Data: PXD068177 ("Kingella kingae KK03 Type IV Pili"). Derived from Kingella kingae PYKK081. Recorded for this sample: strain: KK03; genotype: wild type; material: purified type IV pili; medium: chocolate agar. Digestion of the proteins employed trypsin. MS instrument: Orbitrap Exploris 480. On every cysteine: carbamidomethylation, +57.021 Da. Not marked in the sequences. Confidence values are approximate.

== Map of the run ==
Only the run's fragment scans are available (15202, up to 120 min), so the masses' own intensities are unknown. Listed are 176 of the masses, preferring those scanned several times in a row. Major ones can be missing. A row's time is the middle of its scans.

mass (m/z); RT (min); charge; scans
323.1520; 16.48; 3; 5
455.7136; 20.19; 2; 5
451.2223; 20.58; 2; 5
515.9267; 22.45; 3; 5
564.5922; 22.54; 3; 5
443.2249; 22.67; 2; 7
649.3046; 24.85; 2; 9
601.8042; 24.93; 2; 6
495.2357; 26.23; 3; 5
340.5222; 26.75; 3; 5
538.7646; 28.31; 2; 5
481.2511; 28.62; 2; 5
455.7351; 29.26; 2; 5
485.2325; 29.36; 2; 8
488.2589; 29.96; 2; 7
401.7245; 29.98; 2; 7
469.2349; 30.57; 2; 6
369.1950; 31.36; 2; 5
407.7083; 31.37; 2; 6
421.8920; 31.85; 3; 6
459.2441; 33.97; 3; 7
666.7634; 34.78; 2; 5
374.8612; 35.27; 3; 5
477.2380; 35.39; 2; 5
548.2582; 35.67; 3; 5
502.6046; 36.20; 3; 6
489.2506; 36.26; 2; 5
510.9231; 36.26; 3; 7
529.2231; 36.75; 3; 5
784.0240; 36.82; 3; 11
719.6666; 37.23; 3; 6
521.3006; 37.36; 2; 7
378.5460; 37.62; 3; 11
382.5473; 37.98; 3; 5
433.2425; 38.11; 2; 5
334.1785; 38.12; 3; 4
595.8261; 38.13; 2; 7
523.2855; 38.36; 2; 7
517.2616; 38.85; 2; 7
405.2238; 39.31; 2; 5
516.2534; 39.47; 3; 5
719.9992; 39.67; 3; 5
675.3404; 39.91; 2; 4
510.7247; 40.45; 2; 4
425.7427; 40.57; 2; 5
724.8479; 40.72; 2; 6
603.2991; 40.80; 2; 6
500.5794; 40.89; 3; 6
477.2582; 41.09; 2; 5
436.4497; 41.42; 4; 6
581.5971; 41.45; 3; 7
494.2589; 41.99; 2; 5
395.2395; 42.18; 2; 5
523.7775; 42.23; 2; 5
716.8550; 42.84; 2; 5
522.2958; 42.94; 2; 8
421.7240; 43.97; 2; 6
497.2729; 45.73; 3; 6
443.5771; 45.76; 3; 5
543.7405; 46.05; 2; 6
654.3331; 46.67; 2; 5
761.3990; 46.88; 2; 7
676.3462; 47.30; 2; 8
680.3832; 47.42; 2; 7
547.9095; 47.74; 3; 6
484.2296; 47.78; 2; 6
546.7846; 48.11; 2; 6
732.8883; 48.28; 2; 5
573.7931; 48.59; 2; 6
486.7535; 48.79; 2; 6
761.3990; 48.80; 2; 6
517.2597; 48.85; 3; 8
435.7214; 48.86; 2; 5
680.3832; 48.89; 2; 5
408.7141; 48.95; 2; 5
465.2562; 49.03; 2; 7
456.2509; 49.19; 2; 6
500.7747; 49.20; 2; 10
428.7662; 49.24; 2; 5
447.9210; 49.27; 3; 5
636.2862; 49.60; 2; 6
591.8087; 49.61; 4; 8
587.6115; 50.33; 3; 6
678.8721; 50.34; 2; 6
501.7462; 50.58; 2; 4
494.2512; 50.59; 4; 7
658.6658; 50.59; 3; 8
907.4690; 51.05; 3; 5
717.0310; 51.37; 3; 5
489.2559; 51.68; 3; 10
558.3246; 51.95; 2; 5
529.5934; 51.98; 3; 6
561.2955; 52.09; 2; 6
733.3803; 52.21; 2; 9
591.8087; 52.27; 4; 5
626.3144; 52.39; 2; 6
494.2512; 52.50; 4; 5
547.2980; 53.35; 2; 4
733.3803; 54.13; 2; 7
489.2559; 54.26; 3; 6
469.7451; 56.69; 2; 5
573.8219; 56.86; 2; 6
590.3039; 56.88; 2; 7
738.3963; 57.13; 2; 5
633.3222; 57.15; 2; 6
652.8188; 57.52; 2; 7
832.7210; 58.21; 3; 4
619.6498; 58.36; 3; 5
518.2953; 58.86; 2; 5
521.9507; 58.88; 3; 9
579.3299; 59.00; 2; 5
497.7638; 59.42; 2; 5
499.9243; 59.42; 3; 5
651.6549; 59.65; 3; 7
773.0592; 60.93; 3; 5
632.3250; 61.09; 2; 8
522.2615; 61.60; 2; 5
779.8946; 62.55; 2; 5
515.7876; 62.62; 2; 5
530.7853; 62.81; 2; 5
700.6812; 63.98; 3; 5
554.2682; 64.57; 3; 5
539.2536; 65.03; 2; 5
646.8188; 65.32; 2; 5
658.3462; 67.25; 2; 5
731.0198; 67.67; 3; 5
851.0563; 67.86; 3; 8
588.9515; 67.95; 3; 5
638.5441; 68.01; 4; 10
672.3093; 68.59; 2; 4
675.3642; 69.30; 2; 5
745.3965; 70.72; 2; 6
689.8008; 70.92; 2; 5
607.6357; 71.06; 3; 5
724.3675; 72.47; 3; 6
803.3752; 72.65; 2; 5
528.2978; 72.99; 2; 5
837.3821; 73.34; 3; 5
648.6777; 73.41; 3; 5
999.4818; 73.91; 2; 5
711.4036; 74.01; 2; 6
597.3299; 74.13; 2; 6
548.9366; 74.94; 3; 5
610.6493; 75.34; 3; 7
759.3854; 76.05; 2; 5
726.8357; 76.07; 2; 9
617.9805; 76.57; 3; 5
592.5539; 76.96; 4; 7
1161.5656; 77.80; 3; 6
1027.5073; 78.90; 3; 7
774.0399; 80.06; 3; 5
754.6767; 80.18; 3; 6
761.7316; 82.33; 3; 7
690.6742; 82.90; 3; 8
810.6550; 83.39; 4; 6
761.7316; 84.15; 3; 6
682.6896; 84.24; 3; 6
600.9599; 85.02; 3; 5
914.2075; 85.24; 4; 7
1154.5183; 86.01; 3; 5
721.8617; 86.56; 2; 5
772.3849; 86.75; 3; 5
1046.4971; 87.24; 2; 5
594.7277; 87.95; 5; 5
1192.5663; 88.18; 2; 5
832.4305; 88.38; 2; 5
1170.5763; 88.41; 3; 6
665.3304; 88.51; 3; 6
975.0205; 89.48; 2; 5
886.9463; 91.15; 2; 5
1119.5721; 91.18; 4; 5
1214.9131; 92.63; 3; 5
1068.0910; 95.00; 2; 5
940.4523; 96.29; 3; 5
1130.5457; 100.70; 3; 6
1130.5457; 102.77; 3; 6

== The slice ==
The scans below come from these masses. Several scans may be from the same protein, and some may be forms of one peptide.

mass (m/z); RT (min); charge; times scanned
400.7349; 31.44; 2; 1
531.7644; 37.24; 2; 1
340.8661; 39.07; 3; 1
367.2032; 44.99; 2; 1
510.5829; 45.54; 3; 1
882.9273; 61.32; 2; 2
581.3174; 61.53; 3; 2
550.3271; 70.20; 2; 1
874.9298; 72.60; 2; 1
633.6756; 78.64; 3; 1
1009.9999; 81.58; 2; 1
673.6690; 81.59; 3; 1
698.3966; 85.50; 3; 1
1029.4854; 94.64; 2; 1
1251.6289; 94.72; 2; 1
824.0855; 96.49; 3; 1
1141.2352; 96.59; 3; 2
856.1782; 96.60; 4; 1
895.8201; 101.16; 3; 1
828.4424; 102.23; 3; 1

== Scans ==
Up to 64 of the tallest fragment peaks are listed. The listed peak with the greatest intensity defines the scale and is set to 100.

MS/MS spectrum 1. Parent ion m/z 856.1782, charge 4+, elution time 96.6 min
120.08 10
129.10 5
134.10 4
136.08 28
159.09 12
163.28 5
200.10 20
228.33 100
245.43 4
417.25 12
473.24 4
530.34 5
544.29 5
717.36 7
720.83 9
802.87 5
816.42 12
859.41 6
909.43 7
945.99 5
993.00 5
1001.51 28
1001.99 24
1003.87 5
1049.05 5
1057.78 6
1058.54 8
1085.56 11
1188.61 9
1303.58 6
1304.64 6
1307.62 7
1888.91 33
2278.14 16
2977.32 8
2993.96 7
Annotation:
- y4, 417.25
- y5, 530.34
- y12, 1188.61
- y14++, 720.83
- y17++, 909.43
- y18, 1888.91
- y19++, 1001.51
- y21, 2278.14
- b2, 200.10
- b7, 717.36
- b8, 816.42
- b12, 1307.62
- y1-H2O, 129.10
- y20-H2O++, 1049.05
- immonium F, 120.08
- immonium Y, 136.08
Peptide matches:
- AQAELGFVEAQYILATLYHDGEGTAQDIAQAK, 90%
Source protein: Sel1 repeat (NCTC10529_00738, A0AAX2J349)

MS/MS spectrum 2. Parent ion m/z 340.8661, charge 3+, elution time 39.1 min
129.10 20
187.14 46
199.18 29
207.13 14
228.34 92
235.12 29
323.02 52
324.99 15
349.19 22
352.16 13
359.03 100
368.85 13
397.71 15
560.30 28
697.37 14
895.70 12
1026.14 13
Annotation:
- y5, 560.30
- y6, 697.37
- y6++, 349.19
- y7++, 397.71
- y1-H2O, 129.10
- a2, 199.18
Peptide matches:
- LLPHLNEGK, 90%
Source protein: Ribosome-binding ATPase YchF (engD, A0AAX2IZX8)

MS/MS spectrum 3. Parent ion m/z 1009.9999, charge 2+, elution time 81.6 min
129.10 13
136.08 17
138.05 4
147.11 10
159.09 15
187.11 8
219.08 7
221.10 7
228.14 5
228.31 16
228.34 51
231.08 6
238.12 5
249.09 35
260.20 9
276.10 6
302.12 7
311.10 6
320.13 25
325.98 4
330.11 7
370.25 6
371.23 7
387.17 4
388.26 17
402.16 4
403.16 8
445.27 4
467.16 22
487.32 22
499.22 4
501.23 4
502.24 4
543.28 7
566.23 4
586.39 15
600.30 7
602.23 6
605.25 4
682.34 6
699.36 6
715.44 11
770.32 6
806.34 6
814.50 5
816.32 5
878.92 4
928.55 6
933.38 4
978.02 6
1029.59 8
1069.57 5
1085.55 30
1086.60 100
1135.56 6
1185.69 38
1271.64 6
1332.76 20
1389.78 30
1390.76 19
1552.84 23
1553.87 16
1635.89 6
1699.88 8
Annotation:
- y1, 147.11
- y2, 260.20
- y3, 388.26
- y4, 487.32
- y5, 586.39
- y6, 715.44
- y7, 814.50
- y8, 928.55
- y9, 1029.59
- y10, 1086.60
- y11, 1185.69
- y12, 1332.76
- y13, 1389.78
- y14, 1552.84
- y15, 1699.88
- b2, 249.09
- b3, 320.13
- b4, 467.16
- b8, 933.38
- y1-H2O, 129.10
- y3-NH3, 371.23
- b2-H2O, 231.08
- b3-H2O, 302.12
- b4-CH4SO, 403.16
- b5-CH4SO, 566.23
- b7-CH4SO, 770.32
- a2, 221.10
- internal AM(ox), 219.08
- internal VQ, 228.14
- internal M(ox)Y, 311.10
- immonium Y, 136.08
Peptide matches:
- M(ox)TAM(ox)YGFVGTNVEVVQLK, 99%
Source protein: Uncharacterized protein (NCTC10529_00748, A0AAX2J3Q6)

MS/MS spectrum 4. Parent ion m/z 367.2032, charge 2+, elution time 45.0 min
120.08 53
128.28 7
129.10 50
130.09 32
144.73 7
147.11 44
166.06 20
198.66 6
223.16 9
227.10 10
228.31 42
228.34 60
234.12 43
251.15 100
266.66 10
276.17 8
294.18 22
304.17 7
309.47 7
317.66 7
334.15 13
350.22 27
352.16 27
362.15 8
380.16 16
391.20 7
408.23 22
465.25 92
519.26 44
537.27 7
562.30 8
Annotation: nothing assigned
Peptide matches: unassigned
Several fragments fit a peptide of similar m/z: LHVDPENFK (3+), giving y1 147.11, b2 251.15, y2 294.18, b3 350.22, y3 408.23, b4 465.25, y4 537.27, b5 562.30

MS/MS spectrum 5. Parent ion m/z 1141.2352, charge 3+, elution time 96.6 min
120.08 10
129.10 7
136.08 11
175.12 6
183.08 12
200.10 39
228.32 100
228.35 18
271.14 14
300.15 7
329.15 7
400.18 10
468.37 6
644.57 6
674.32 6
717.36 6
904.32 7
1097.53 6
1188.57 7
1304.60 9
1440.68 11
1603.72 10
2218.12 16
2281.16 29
Annotation:
- y12, 1188.57
- y14, 1440.68
- y15, 1603.72
- b2, 200.10
- b3, 271.14
- b4, 400.18
- b7, 717.36
- y1-H2O, 129.10
- b2-NH3, 183.08
- internal ELG, 300.15
- internal QAE, 329.15
- immonium F, 120.08
- immonium Y, 136.08
Peptide matches:
- AQAELGFVEAQYILATLYHDGEGTAQDIAQAK, 60%
Source protein: Sel1 repeat (NCTC10529_00738, A0AAX2J349), if the peptide is right

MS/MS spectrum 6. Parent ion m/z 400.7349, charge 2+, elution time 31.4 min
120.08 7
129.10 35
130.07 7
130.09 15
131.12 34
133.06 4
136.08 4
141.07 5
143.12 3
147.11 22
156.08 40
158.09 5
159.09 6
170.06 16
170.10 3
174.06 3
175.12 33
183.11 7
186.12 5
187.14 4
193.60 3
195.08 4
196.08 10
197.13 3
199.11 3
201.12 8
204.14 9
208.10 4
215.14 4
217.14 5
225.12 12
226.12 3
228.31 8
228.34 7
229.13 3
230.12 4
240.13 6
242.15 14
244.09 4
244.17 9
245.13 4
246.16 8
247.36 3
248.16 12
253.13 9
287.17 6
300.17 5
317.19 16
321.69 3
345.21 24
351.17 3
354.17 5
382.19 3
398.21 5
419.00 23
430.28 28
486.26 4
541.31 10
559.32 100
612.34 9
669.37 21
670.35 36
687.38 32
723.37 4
Annotation:
- y1, 175.12
- y2, 246.16
- y3, 317.19
- y4, 430.28
- y5, 559.32
- y6, 687.38
- b2, 242.15
- y1-NH3, 158.09
- y2-NH3, 229.13
- y3-NH3, 300.17
- y5-H2O, 541.31
- y6-H2O, 669.37
- y6-NH3, 670.35
- b2-NH3, 225.12
- b3-NH3, 354.17
Peptide matches:
- LQELAAR, 99%
Source protein: Ribosome-binding ATPase YchF (engD, A0AAX2IZX8)

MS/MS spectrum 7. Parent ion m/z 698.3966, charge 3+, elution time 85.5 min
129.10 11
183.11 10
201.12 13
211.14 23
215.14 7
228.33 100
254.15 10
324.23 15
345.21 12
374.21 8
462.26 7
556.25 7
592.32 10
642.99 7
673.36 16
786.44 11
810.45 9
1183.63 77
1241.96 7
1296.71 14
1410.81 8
Annotation:
- y3, 374.21
- y6, 673.36
- y7, 786.44
- y8++, 462.26
- y10, 1183.63
- y10++, 592.32
- y11, 1296.71
- y14++, 810.45
- b2, 201.12
- b2-H2O, 183.11
- b3-H2O, 254.15
- internal PL, 211.14
- internal PLI, 324.23
Peptide matches:
- ISATTPLILPYHIALDQAR, 90%
Source protein: Adenylosuccinate synthetase (purA, A0AAX2J3L0)

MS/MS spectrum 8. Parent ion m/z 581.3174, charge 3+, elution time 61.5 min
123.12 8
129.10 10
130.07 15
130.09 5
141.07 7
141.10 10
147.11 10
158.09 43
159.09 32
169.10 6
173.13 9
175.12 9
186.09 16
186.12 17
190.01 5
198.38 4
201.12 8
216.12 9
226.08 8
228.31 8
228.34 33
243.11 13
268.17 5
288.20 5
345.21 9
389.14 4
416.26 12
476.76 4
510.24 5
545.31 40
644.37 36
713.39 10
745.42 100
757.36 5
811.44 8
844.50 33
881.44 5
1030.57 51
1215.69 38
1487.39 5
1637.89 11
Annotation: nothing assigned
Peptide matches: unidentified

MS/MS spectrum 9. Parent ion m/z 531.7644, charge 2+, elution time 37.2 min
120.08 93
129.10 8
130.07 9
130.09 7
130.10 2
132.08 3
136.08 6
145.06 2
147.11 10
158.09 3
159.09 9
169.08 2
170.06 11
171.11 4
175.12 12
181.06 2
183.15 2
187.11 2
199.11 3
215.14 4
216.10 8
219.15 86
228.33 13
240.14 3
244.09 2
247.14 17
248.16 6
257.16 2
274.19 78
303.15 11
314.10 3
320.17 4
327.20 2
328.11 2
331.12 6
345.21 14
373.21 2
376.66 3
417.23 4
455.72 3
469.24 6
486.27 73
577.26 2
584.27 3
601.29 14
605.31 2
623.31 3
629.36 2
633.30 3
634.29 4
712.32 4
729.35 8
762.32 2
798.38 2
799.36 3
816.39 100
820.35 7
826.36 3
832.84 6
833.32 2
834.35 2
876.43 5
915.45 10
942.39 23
Annotation:
- y1, 175.12
- y2, 274.19
- y4, 486.27
- y5, 601.29
- y6, 729.35
- y7, 816.39
- y8, 915.45
- b2, 247.14
- b5, 577.26
- y1-NH3, 158.09
- y2-NH3, 257.16
- y4-NH3, 469.24
- y5-NH3, 584.27
- y6-NH3, 712.32
- y7-H2O, 798.38
- y7-NH3, 799.36
- a2, 219.15
- internal VS, 187.11
- internal SQ, 216.10
- internal QD, 244.09
- internal DPD, 328.11
- internal SQD, 331.12
- immonium F, 120.08
Peptide matches:
- FVSQDPDVR, 99%
Source protein: Uncharacterized protein (NCTC10529_00748, A0AAX2J3Q6)

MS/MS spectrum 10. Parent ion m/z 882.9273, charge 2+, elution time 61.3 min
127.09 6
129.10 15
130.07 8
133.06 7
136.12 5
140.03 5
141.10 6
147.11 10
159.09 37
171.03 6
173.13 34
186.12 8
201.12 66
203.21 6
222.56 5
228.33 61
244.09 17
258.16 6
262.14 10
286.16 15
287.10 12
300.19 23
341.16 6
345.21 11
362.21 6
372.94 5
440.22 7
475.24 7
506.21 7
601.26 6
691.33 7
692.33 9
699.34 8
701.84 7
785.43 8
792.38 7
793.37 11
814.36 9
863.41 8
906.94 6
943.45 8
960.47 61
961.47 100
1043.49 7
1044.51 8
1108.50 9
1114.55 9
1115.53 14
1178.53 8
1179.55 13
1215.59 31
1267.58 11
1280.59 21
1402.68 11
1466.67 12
Annotation:
- y1, 147.11
- y2, 262.14
- y4, 475.24
- y6, 691.33
- y7, 792.38
- y8, 863.41
- y9, 960.47
- y11, 1178.53
- b2, 201.12
- b3, 300.19
- y1-H2O, 129.10
- y9-NH3, 943.45
- y12-CH4SO, 1215.59
- a2, 173.13
- internal WTAM(ox), 506.21
- immonium W, 159.09
Peptide matches:
- TVVWTAM(ox)PATSENVDK, 99%
Source protein: Uncharacterized protein (NCTC10529_00748, A0AAX2J3Q6)

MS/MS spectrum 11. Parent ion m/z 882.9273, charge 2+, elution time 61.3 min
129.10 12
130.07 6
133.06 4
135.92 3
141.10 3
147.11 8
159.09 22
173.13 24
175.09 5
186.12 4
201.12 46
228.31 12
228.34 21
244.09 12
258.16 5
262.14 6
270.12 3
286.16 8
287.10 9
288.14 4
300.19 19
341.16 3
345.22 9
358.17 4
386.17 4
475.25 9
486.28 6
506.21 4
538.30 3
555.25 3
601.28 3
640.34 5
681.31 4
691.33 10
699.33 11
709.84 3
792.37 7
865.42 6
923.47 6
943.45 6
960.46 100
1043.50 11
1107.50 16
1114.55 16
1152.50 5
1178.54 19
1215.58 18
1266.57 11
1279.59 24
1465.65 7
Same precursor as scan 10 and at about the same time. Recurring here: that scan's b3, y1, y2, y4, y6, y7, y9 and y11.
Annotation:
- y1, 147.11
- y2, 262.14
- y4, 475.25
- y6, 691.33
- y7, 792.37
- y9, 960.46
- y10, 1107.50
- y11, 1178.54
- y12, 1279.59
- y13, 1465.65
- b2, 201.12
- b3, 300.19
- b4, 486.28
- y1-H2O, 129.10
- y9-NH3, 943.45
- y10-CH4SO, 1043.50
- y12-CH4SO, 1215.58
- b6-H2O, 640.34
- a2, 173.13
- internal EN, 244.09
- internal VW-CO, 258.16
- internal WT-H2O, 270.12
- internal VW, 286.16
- internal WT, 288.14
- internal WTAM(ox), 506.21
- immonium W, 159.09
Peptide matches:
- TVVWTAM(ox)PATSENVDK, 99%
Source protein: Uncharacterized protein (NCTC10529_00748, A0AAX2J3Q6)
Likely also present: GNDVINGGDGNDVYISR (2+), giving b3 287.10, b4 386.17, y4 538.30, y12 1266.57

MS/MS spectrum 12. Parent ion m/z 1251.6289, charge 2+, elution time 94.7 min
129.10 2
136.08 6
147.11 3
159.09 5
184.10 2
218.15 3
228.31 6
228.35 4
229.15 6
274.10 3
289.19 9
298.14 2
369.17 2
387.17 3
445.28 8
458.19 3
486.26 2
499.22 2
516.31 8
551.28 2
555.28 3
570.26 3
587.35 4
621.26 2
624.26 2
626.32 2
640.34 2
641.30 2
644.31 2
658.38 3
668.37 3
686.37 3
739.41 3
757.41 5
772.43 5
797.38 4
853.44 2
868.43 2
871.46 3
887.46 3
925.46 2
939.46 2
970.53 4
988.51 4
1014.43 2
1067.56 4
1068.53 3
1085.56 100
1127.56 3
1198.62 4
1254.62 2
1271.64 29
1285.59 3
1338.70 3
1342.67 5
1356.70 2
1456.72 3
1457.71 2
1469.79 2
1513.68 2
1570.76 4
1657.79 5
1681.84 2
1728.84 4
Annotation: nothing assigned
Peptide matches: no reliable match

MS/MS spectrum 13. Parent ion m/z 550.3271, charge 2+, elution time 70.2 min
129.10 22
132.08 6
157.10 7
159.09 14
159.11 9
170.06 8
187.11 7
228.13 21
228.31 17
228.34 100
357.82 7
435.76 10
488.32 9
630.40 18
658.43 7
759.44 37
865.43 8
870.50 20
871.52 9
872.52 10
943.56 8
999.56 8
Annotation:
- y6, 630.40
- y7, 759.44
- y8, 872.52
- y9, 943.56
- b2, 157.10
- b3, 228.13
- a2, 129.10
Peptide matches:
- GVAIEAGILTR, 90%
Source protein: Protein translocase subunit SecA (secA, A0AAX2J1U4)

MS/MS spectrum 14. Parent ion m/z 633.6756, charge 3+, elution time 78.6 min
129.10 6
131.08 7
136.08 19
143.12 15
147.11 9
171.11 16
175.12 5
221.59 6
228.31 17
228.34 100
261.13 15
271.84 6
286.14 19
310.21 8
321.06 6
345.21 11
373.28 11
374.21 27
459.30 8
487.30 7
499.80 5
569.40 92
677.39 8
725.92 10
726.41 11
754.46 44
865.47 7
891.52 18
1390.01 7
Annotation:
- y1, 175.12
- y7, 754.46
- y8, 891.52
- y12++, 677.39
- y13++, 725.92
- b2, 171.11
- b3, 286.14
- a2, 143.12
- immonium Y, 136.08
- y13++ iso1, 726.41
Peptide matches:
- VADYPFTTLHPNLGVVR, 90%
Source protein: GTPase Obg (obg, A0AAX2J3Y9)

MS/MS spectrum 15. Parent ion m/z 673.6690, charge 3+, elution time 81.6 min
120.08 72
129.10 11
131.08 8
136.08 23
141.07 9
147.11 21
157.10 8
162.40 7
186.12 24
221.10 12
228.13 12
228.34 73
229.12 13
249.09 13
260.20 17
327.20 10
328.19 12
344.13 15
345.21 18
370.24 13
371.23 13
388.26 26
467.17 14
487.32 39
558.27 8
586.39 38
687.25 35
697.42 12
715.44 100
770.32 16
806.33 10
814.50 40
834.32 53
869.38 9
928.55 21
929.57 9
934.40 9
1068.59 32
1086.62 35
The same neutral mass as scan 3, in a different charge state and at about the same time. The peaks in common include that scan's y2, y3, y4, y5, y6, y7, y8 and y10.
Annotation:
- y1, 147.11
- y2, 260.20
- y3, 388.26
- y4, 487.32
- y5, 586.39
- y6, 715.44
- y7, 814.50
- y8, 928.55
- y10, 1086.62
- b2, 249.09
- b4, 467.17
- b6, 687.25
- b7, 834.32
- y1-H2O, 129.10
- y3-H2O, 370.24
- y3-NH3, 371.23
- y6-H2O, 697.42
- b7-CH4SO, 770.32
- b8-CH4SO, 869.38
- a2, 221.10
- a7, 806.33
- internal VG, 157.10
- internal VQ, 228.13
- internal VE, 229.12
- internal VVQ, 327.20
- internal VEV, 328.19
- immonium F, 120.08
- immonium Y, 136.08
Peptide matches:
- M(ox)TAM(ox)YGFVGTNVEVVQLK, 99%
Source protein: Uncharacterized protein (NCTC10529_00748, A0AAX2J3Q6)

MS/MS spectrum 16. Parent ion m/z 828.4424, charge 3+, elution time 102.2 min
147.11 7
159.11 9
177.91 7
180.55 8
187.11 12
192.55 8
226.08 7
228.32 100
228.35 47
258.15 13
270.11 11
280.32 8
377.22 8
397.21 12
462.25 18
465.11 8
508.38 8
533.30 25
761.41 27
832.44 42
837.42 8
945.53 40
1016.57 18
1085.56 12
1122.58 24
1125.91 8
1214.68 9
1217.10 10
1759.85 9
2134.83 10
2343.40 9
Annotation:
- y1, 147.11
- y4, 462.25
- y5, 533.30
- y7, 761.41
- y8, 832.44
- y9, 945.53
- y10, 1016.57
- y2-H2O, 258.15
- a2, 187.11
- internal DPIA, 397.21
Peptide matches:
- VDPIADIETIGTELALADLASVEK, 90%
Source protein: Ribosome-binding ATPase YchF (engD, A0AAX2IZX8)

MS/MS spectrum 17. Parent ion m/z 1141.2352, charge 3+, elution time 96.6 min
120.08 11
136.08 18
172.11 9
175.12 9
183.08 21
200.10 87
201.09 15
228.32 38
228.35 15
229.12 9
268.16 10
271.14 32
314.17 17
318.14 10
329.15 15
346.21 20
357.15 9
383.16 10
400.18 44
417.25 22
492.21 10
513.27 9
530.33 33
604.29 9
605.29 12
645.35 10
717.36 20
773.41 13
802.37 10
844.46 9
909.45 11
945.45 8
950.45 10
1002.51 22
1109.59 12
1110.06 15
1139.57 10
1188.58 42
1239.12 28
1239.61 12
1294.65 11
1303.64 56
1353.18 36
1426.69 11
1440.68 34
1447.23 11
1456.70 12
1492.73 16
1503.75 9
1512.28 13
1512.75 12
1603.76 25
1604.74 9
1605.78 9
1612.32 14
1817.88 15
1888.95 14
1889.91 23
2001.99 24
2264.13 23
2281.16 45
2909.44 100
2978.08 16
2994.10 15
Same neutral mass as scan 1, in a different charge state and at about the same time. The peaks in common include scan 1's b2, b7, y4, y5 and y17++.
Annotation:
- y3, 346.21
- y4, 417.25
- y5, 530.33
- y6, 645.35
- y7, 773.41
- y8, 844.46
- y10, 1002.51
- y12, 1188.58
- y14, 1440.68
- y15, 1603.76
- y15++, 802.37
- y17, 1817.88
- y17++, 909.45
- y19, 2001.99
- y21++, 1139.57
- y24++, 1303.64
- y25++, 1353.18
- y26++, 1426.69
- y27, 2909.44
- b2, 200.10
- b3, 271.14
- b4, 400.18
- b5, 513.27
- b7, 717.36
- b9, 945.45
- b23++, 1239.12
- y6-H2O++, 314.17
- y24-H2O++, 1294.65
- b2-NH3, 183.08
- b4-NH3, 383.16
- a2, 172.11
- internal AE, 201.09
- internal VE, 229.12
- internal QAE, 329.15
- internal EAQY, 492.21
- immonium F, 120.08
- immonium Y, 136.08
Peptide matches:
- AQAELGFVEAQYILATLYHDGEGTAQDIAQAK, 99%
Source protein: Sel1 repeat (NCTC10529_00738, A0AAX2J349)

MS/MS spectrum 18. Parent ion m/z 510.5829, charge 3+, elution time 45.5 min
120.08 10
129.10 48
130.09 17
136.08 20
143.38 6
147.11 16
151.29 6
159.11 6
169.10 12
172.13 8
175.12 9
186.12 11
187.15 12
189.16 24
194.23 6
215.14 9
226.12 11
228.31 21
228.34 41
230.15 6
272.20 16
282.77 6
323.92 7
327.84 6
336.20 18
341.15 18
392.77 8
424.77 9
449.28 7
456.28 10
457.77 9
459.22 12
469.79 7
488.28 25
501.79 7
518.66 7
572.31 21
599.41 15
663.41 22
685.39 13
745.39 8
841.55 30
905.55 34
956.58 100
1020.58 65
Annotation: nothing assigned
Peptide matches: none found

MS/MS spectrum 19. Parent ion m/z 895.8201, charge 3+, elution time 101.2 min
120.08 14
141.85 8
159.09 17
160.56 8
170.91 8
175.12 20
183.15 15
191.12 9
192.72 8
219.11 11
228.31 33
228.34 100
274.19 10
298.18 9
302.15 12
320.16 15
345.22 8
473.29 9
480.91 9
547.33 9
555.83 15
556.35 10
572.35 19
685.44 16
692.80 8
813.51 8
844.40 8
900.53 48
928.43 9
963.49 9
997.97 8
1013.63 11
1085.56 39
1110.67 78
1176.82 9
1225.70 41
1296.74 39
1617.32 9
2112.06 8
Annotation:
- y1, 175.12
- y2, 274.19
- y3, 345.22
- y4, 473.29
- y5, 572.35
- y6, 685.44
- y7, 813.51
- y8, 900.53
- y9, 1013.63
- y10, 1110.67
- y10++, 555.83
- y11, 1225.70
- y12, 1296.74
- b2, 219.11
- b3, 320.16
- b9, 963.49
- y10-NH3++, 547.33
- b3-H2O, 302.15
- a2, 191.12
- internal PLS, 298.18
- immonium F, 120.08
Peptide matches:
- AFTITSNEVLEALADPLSQIVQAVR, 99%
Source protein: Cell shape-determining protein MreB (mreB, A0AAX2J647)

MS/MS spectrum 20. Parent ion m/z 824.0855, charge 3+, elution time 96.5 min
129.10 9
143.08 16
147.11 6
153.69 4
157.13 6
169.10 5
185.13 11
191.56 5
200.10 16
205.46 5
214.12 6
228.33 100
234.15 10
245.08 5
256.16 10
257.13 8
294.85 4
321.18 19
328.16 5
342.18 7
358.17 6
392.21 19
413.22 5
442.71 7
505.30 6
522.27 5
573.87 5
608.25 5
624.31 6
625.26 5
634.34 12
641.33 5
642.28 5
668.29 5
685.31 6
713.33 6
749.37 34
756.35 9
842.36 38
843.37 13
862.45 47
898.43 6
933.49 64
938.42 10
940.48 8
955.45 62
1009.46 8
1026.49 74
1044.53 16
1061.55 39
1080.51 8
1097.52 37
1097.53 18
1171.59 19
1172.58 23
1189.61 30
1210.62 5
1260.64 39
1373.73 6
Annotation:
- y1, 147.11
- y2, 234.15
- y3, 321.18
- y4, 392.21
- y5, 505.30
- y6, 634.34
- y7, 749.37
- y8, 862.45
- y9, 933.49
- y10, 1061.55
- y11, 1189.61
- y12, 1260.64
- y13, 1373.73
- b2, 143.08
- b3, 214.12
- b4, 342.18
- b5, 413.22
- b7, 642.28
- b8, 713.33
- b9, 842.36
- b10, 955.45
- b11, 1026.49
- b12, 1097.52
- b13, 1210.62
- y1-H2O, 129.10
- y10-NH3, 1044.53
- y10-H2O++, 522.27
- y11-H2O, 1171.59
- y11-NH3, 1172.58
- b7-NH3, 625.26
- b10-NH3, 938.42
- b11-NH3, 1009.46
- b12-NH3, 1080.51
- internal IA-CO, 157.13
- internal IA, 185.13
- internal AQ, 200.10
- internal DE, 245.08
- internal IAA, 256.16
- internal QQ, 257.13
- internal AQQ, 328.16
Peptide matches:
- AAAQADNAEIAALAQQALDELASSK, 99%
Source protein: Sel1 repeat (NCTC10529_00738, A0AAX2J349)

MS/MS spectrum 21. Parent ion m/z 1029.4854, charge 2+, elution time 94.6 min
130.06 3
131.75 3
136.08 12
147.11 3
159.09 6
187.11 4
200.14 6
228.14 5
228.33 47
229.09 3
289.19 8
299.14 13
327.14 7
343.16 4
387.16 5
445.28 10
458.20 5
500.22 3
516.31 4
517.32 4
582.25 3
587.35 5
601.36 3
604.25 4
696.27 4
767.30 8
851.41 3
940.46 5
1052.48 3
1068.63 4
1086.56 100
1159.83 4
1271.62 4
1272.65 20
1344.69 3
Annotation: nothing assigned
Peptide matches: none found

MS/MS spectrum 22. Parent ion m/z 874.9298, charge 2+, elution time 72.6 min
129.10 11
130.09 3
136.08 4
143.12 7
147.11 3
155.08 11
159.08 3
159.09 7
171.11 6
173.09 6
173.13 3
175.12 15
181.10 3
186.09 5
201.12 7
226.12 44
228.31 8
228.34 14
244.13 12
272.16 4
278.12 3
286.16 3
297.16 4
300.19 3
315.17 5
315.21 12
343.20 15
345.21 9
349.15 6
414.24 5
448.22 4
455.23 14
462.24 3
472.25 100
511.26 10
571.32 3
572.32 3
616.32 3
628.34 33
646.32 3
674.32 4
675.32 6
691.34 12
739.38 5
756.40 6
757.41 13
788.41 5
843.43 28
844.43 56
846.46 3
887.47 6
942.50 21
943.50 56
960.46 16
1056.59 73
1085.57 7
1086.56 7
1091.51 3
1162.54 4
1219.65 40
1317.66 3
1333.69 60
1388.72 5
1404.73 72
Relative to scan 10, this peptide measures about 15.99 Da lighter. Shared peaks include scan 10's b2, b3, y1 and y9. Moved by the same mass: that scan's y11 to 1162.54.
Annotation:
- y1, 147.11
- y9, 960.46
- y10, 1091.51
- y11, 1162.54
- b2, 201.12
- b3, 300.19
- y1-H2O, 129.10
- y1-NH3, 130.09
- y2-H2O, 244.13
- y3-H2O, 343.20
- a2, 173.13
- immonium W, 159.09
Peptide matches:
- TVVWTAMPATSENVDK, 90%
Source protein: Uncharacterized protein (NCTC10529_00748, A0AAX2J3Q6)
Likely also present: ATAVANYLVSQGVPAER (2+), giving b2 173.09, y1 175.12, b5 414.24, y4 472.25, y5 571.32, y6 628.34, b7 691.34, y7 756.40, y8 843.43, y9 942.50

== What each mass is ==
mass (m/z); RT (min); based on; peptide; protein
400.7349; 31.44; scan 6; LQELAAR; engD
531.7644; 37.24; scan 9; FVSQDPDVR; Uncharacterized protein (A0AAX2J3Q6)
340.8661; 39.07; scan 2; LLPHLNEGK; engD
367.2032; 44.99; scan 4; no label; -
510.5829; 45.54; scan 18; no label; -
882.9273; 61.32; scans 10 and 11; TVVWTAM(ox)PATSENVDK; Uncharacterized protein (A0AAX2J3Q6)
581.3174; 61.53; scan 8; no label; -
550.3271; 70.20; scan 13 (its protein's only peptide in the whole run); GVAIEAGILTR; secA (rests on one peptide)
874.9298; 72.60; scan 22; TVVWTAMPATSENVDK; Uncharacterized protein (A0AAX2J3Q6)
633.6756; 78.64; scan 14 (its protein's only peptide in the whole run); VADYPFTTLHPNLGVVR; obg (rests on one peptide)
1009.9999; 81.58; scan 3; M(ox)TAM(ox)YGFVGTNVEVVQLK; Uncharacterized protein (A0AAX2J3Q6)
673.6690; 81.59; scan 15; M(ox)TAM(ox)YGFVGTNVEVVQLK; Uncharacterized protein (A0AAX2J3Q6)
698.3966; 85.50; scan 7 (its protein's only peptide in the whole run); ISATTPLILPYHIALDQAR; purA (rests on one peptide)
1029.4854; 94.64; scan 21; no label; -
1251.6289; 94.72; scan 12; no label; -
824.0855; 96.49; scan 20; AAAQADNAEIAALAQQALDELASSK; Sel1 repeat (A0AAX2J349)
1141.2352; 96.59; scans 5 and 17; AQAELGFVEAQYILATLYHDGEGTAQDIAQAK; Sel1 repeat (A0AAX2J349)
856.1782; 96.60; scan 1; AQAELGFVEAQYILATLYHDGEGTAQDIAQAK; Sel1 repeat (A0AAX2J349)
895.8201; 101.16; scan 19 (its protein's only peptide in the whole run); AFTITSNEVLEALADPLSQIVQAVR; mreB (rests on one peptide)
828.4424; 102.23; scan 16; VDPIADIETIGTELALADLASVEK; engD

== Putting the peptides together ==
- Scans 1, 17 and 20: 2 peptides of Sel1 repeat (NCTC10529_00738, A0AAX2J349). These scans cover residues 56-87 and 93-117 of its 117 residues. Scan 5 may belong here too.
- Scans 2, 6 and 16: 3 peptides of Ribosome-binding ATPase YchF (engD, A0AAX2IZX8). These scans cover residues 119-142, 168-176 and 222-228 of its 363 residues.
- Scans 3, 9, 10, 11, 15 and 22: 3 peptides of Uncharacterized protein (NCTC10529_00748, A0AAX2J3Q6). These scans cover residues 59-76 and 96-120 of its 154 residues.